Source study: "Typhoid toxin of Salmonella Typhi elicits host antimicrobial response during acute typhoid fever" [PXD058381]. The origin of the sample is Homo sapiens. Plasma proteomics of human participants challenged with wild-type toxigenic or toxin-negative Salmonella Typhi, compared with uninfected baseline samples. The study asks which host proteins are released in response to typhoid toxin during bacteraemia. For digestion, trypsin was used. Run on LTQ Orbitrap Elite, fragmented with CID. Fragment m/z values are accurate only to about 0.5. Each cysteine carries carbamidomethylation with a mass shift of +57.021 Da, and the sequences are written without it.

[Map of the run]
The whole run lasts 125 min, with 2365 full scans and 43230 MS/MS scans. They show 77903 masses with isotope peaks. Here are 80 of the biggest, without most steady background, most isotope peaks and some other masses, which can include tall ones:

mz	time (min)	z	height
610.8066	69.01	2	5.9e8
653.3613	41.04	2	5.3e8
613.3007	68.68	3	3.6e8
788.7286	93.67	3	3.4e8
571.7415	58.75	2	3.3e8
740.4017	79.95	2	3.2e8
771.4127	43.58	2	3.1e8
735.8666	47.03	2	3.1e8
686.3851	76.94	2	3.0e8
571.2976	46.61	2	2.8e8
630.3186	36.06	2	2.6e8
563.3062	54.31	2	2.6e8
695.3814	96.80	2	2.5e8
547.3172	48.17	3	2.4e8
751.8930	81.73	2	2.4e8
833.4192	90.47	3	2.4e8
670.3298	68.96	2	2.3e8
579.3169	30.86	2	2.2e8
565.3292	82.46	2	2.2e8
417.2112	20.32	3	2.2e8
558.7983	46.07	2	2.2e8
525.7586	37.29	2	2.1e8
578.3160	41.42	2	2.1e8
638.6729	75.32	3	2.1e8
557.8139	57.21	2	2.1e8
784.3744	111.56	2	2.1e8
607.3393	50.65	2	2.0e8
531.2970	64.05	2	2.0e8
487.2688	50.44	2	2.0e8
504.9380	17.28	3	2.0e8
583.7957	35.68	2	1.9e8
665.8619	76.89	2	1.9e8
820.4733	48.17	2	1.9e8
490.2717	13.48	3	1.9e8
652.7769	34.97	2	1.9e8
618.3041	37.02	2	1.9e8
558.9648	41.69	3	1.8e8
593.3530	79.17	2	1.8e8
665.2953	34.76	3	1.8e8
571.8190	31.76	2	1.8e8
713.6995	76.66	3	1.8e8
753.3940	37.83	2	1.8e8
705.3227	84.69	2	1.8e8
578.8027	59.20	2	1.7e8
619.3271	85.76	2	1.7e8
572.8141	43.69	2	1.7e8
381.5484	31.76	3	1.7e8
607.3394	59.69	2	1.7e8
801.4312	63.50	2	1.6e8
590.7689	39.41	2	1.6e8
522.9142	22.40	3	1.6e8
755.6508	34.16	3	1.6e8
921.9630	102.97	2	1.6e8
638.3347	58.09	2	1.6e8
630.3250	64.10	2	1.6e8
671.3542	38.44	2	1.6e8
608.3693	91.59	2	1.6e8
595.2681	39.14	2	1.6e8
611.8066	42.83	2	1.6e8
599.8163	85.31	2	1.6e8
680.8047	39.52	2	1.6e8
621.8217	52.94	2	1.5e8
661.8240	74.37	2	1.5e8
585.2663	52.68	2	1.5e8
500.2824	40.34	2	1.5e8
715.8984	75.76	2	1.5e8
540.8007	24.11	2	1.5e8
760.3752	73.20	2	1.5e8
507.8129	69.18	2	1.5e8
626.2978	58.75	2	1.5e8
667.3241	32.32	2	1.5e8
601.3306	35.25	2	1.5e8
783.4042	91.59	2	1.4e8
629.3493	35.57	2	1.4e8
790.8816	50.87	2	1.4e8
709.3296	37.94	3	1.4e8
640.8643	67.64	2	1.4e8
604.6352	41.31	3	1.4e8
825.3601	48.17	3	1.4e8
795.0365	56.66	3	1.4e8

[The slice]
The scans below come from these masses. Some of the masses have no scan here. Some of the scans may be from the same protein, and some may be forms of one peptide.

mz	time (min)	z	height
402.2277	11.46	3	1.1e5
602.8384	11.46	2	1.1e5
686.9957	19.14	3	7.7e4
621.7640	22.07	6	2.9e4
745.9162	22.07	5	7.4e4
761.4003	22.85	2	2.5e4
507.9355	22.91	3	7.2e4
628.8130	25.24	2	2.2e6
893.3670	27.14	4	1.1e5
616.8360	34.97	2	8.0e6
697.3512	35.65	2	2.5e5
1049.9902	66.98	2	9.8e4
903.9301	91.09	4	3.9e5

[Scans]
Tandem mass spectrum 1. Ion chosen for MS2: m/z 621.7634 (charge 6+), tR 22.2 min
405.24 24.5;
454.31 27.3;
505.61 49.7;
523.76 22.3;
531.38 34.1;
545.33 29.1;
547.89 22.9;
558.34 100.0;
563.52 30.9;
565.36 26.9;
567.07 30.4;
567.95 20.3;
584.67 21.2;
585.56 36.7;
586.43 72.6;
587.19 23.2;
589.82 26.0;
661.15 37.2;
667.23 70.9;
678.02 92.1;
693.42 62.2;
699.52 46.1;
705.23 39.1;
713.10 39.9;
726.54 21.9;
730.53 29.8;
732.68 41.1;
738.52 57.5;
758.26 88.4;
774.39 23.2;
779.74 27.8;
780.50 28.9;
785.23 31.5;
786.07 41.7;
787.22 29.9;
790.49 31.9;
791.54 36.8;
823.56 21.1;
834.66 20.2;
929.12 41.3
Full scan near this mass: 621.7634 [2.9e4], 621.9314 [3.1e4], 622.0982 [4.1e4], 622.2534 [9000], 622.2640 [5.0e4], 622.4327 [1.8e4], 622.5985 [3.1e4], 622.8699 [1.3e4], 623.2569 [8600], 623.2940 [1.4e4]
Proposed peptides:
* NCETHKDDQLICVNENGGCEQYCSDHTGTKR (0.90)
Peak assignments: b(11)^2 at 678.02, y(17)^3 at 667.23, y(6) at 699.52, b(15)^2 at 929.12, y(18)^3 at 705.23, y(20)^3 at 791.54, y(5)-17 at 545.33

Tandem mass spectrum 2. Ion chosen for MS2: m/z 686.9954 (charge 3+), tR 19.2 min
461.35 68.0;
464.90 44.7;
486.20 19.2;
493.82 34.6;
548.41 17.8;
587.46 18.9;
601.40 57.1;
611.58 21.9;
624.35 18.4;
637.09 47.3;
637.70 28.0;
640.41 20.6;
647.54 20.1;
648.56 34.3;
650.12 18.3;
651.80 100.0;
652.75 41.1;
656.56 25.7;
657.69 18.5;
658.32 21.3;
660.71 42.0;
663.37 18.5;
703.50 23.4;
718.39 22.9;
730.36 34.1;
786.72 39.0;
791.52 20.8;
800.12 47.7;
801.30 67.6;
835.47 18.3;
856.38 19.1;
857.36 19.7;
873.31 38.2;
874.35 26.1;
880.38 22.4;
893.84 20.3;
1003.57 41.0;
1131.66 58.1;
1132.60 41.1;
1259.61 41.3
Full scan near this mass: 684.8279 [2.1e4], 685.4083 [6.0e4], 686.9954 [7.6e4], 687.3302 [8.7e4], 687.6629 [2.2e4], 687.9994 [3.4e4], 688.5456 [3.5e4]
Proposed peptides:
* M[+15.9949]AGSGGLGGGAGGGQGAGAGQGAALR (0.60)
* something unlisted (0.40)
Peak assignments: b(15) at 1131.66, b(13)-18^2 or y(11)^2 at 464.90, b(17) at 1259.61, b(15) isotope at 1132.60, b(14) at 1003.57, b(21)^2 at 786.72, b(8) at 647.54, y(16)^2 or b(18)-18^2 at 650.12

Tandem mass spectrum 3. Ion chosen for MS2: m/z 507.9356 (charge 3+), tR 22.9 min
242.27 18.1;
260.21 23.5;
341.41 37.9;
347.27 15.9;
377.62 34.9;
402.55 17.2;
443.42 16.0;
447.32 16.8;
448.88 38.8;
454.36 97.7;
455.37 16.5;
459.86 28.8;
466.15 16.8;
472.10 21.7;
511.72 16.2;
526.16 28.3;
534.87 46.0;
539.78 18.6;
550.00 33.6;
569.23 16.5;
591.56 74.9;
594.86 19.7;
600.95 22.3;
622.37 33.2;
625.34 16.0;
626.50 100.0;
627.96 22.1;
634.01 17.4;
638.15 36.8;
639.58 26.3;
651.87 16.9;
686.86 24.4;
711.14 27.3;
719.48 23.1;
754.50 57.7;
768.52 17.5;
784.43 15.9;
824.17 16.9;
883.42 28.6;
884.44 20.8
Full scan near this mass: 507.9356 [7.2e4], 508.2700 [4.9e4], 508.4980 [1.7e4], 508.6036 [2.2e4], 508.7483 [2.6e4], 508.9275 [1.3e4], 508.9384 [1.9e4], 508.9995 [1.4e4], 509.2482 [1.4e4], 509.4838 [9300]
Proposed peptides:
* KIVLGQEQDSYGGK (0.99)
Peak assignments: y(6) at 626.50, b(4) at 454.36, y(11)^2 at 591.56, y(7) at 754.50, y(10)^2 at 534.87, b(8)^2 at 448.88, b(3) at 341.41, y(7)^2 at 377.62, b(10)^2 at 550.00, y(8) at 883.42, b(6) at 639.58, y(8) isotope at 884.44, b(2) at 242.27, b(7) at 768.52, b(4) isotope at 455.37

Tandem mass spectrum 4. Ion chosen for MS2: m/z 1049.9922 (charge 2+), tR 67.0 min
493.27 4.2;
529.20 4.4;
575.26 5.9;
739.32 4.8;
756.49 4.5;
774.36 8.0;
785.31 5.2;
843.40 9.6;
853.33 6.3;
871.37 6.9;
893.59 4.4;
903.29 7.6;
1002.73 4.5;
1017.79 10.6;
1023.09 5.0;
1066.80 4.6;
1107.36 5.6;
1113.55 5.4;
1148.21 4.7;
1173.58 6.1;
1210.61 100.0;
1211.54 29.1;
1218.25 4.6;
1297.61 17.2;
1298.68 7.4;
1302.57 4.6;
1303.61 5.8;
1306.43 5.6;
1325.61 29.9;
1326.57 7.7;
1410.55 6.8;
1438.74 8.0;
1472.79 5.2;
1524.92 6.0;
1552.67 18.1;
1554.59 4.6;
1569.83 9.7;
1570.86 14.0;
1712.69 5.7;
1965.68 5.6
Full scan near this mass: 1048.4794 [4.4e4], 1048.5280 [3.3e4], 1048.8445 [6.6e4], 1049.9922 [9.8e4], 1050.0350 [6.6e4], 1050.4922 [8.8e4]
Proposed peptides: unknown

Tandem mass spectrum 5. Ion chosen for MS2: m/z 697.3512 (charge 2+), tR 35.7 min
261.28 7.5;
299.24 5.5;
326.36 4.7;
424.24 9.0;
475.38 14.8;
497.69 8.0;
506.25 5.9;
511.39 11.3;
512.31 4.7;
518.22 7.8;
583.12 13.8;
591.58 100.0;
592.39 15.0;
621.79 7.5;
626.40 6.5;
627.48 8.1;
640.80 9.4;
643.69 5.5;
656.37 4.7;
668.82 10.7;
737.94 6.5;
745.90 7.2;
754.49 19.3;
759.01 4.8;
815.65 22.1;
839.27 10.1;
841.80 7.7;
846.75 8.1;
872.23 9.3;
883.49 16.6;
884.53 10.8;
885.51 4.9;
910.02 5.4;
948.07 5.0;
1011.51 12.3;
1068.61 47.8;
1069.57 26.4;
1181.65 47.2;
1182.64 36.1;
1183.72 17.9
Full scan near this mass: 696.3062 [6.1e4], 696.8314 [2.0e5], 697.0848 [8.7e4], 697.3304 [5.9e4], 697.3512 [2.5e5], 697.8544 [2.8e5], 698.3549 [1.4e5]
Against scan 3, the neutral mass is about 128.10 Da lighter. Shared peaks include scan 3's y(6), y(7), y(8) and y(11)^2. Moved by the same mass: scan 3's b(4) to 326.36 (b(3) here).
Proposed peptides:
* IVLGQEQDSYGGK (0.99)
Peak assignments: y(11)^2 at 591.58, y(10) at 1068.61, y(11) at 1181.65, y(11) isotope at 1182.64, y(10) isotope at 1069.57, y(7) at 754.49, y(8) at 883.49, y(9) at 1011.51, y(5) or b(5) at 511.39, y(8) isotope at 884.53, y(12)^2 at 640.80, y(4) at 424.24, y(3) at 261.28, y(6) at 626.40, y(9)^2 at 506.25, b(3) at 326.36

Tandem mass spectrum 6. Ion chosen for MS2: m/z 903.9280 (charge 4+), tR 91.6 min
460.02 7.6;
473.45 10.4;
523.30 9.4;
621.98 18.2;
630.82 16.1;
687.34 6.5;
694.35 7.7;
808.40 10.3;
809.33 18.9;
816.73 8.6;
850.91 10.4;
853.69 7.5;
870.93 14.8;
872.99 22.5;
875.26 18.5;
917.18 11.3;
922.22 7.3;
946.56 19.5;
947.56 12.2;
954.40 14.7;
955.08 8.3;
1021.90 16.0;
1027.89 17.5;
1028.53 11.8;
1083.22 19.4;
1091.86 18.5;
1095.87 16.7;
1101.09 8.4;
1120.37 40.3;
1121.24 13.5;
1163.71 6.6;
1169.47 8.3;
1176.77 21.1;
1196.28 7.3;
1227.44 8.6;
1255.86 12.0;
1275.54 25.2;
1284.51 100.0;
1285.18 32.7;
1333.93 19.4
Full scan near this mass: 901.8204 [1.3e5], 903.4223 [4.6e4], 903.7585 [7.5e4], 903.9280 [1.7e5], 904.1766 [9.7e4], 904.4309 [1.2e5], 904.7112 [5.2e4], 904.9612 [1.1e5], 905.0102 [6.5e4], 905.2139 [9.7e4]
Proposed peptides:
* DTDRFSSHVGGTLGQFYQ[+0.9840]EVLWGSPAASDDGRR (0.30)
* DTDRFSSHVGGTLGQFYQEVLWGSPAASDDGRR isolated at M+1 (0.05)
* something unlisted (0.65)
Peak assignments for the first candidate: y(24)^2 at 1284.51, y(20)^2 at 1120.37, y(16)^2 at 872.99, b(8) or b(26)^3 at 946.56, y(19)-18^2 at 1083.22, b(7) at 809.33, y(19)^2 at 1091.86, y(18)^2 at 1027.89, b(12)^2 or y(17)-18^3 at 630.82, y(17)^2 at 954.40, y(15)^2 at 808.40, b(9)^2 at 523.30, y(22)^2 at 1227.44, b(16)^2 at 853.69

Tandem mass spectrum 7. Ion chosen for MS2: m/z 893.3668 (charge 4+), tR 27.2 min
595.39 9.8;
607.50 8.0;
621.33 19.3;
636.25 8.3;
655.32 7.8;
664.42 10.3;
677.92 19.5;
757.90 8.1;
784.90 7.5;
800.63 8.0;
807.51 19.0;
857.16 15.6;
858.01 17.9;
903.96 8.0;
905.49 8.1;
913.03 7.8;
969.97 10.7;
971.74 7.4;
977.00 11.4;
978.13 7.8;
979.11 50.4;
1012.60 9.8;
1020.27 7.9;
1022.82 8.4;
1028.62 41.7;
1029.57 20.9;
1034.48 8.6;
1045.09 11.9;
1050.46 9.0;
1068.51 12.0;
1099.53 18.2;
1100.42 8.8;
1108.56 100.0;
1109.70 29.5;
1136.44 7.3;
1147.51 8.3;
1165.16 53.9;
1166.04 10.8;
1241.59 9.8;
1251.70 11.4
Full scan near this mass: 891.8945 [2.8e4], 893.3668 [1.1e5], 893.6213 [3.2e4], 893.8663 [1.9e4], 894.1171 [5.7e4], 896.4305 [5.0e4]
Proposed peptides:
* NCETHKDDQLICVNENGGCEQYCSDHTGTK isolated at M+1 (0.90)
Peak assignments: y(19)^2 at 1108.56, y(20)^2 at 1165.16, y(17)^2 at 979.11, y(18)^2 at 1028.62, b(11)^2 at 677.92, b(10)^2 at 621.33, b(13)^2 at 807.51, y(19)-18^2 or y(28)^3 at 1099.53, y(9) at 1068.51, b(21)^2 at 1251.70, y(25)^3 or b(16)-18^2 at 977.00, y(17)-18^2 at 969.97, b(10) at 1241.59, y(9)-18 or y(27)-18^3 at 1050.46, y(26)^3 at 1022.82, y(8) at 905.49, b(12)^2 at 757.90, y(16)-18^2 at 913.03

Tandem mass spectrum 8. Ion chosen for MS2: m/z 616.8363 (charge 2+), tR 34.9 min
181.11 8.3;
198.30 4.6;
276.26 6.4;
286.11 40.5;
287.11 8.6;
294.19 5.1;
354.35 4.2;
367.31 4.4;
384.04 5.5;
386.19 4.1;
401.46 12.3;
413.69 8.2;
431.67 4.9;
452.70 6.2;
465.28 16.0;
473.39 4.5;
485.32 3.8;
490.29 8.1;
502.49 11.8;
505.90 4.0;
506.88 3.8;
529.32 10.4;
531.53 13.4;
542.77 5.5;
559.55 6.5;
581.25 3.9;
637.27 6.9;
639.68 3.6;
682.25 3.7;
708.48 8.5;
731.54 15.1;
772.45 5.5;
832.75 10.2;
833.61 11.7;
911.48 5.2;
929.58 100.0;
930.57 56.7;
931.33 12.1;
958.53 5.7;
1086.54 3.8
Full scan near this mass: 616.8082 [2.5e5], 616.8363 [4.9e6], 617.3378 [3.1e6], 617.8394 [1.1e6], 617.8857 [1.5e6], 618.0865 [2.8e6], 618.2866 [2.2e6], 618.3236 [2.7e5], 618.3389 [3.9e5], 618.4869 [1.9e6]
Proposed peptides:
* [+27.9949]-FKPTLSQQQK (0.90)
Peak assignments: y(8) at 929.58, y(8) isotope at 930.57, b(2)-18 at 286.11, y(8)^2 at 465.28, y(6) at 731.54, y(4) at 531.53, b(3) at 401.46, b(4) at 502.49, y(9)^2 at 529.32, y(7) at 832.75, a(2) at 276.26, b(8) at 958.53, b(4)-17 at 485.32

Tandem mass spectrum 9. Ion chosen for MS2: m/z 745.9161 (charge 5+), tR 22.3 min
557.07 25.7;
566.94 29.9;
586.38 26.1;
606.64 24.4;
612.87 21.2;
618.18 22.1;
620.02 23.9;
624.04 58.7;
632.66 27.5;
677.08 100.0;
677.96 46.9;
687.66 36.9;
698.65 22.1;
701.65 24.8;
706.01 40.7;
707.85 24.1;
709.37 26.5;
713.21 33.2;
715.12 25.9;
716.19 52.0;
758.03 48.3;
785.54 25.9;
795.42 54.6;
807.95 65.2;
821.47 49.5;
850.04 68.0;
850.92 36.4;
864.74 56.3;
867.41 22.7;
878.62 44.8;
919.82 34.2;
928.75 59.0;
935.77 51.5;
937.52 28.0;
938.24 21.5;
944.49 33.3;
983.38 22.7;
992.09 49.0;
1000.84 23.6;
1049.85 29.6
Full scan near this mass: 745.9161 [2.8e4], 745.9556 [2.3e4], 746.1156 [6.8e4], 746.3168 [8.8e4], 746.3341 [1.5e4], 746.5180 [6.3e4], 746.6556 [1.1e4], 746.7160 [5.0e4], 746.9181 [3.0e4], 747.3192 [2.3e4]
Proposed peptides:
* NCETHKDDQLICVNENGGCEQYCSDHTGTKR (0.90)
Peak assignments: y(14)^2 at 850.04, b(15)^2 at 928.75, y(16)^2 at 935.77, b(12)^2 at 758.03, y(15)^2 at 878.62, b(7)-18 at 867.41, b(8)-17 at 983.38

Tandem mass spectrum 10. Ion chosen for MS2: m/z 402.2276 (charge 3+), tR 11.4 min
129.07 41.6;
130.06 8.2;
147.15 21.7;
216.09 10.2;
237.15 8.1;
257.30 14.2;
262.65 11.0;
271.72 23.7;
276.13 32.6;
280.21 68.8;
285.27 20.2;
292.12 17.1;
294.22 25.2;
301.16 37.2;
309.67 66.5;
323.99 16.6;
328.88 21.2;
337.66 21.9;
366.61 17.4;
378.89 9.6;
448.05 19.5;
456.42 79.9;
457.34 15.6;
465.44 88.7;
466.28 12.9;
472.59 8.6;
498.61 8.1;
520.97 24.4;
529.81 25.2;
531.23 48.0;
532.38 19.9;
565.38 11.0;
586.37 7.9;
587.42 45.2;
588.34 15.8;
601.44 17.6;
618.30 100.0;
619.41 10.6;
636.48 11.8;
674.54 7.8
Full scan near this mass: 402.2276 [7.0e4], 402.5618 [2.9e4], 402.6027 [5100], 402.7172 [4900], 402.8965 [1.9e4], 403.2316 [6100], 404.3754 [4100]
Proposed peptides:
* FKPTLSQQQK (0.99)
Peak assignments: y(5) at 618.30, y(8)^2 at 465.44, y(5)^2 at 309.67, y(4) at 531.23, b(5) at 587.42, y(1)-18 at 129.07, b(2) at 276.13, b(5)^2 at 294.22, b(6)^2 at 337.66, y(1) at 147.15, b(6)-18^2 at 328.88, b(5)-18^2 at 285.27, y(4) isotope at 532.38, b(5) isotope at 588.34, y(5) isotope at 619.41, b(6) at 674.54

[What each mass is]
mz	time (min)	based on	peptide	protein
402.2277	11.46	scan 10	FKPTLSQQQK	ITIH4
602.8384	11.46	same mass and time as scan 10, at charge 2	FKPTLSQQQK	ITIH4
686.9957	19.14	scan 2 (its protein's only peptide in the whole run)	M[+15.9949]AGSGGLGGGAGGGQGAGAGQGAALR (uncertain)	HS3ST6, if the peptide is right (rests on one peptide)
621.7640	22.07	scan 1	NCETHKDDQLICVNENGGCEQYCSDHTGTKR	F7
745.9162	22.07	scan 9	NCETHKDDQLICVNENGGCEQYCSDHTGTKR	F7
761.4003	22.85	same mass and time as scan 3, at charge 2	KIVLGQEQDSYGGK	APCS
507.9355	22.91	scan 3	KIVLGQEQDSYGGK	APCS
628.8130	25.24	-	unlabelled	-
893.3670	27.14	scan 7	NCETHKDDQLICVNENGGCEQYCSDHTGTK isolated at M+1	F7
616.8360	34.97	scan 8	[+27.9949]-FKPTLSQQQK	ITIH4
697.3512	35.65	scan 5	IVLGQEQDSYGGK	APCS
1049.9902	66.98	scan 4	unlabelled	-
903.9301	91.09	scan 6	DTDRFSSHVGGTLGQFYQ[+0.9840]EVLWGSPAASDDGRR (only a guess)	ITIH4, if the peptide is right

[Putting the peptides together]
- Scans 1, 7 and 9: 2 peptides of Coagulation factor VII (F7, P08709). These scans cover residues 140-170 of its 466 residues.
- Scans 3 and 5: 2 peptides of Serum amyloid P-component (APCS, P02743). These scans cover residues 149-162 of its 223 residues.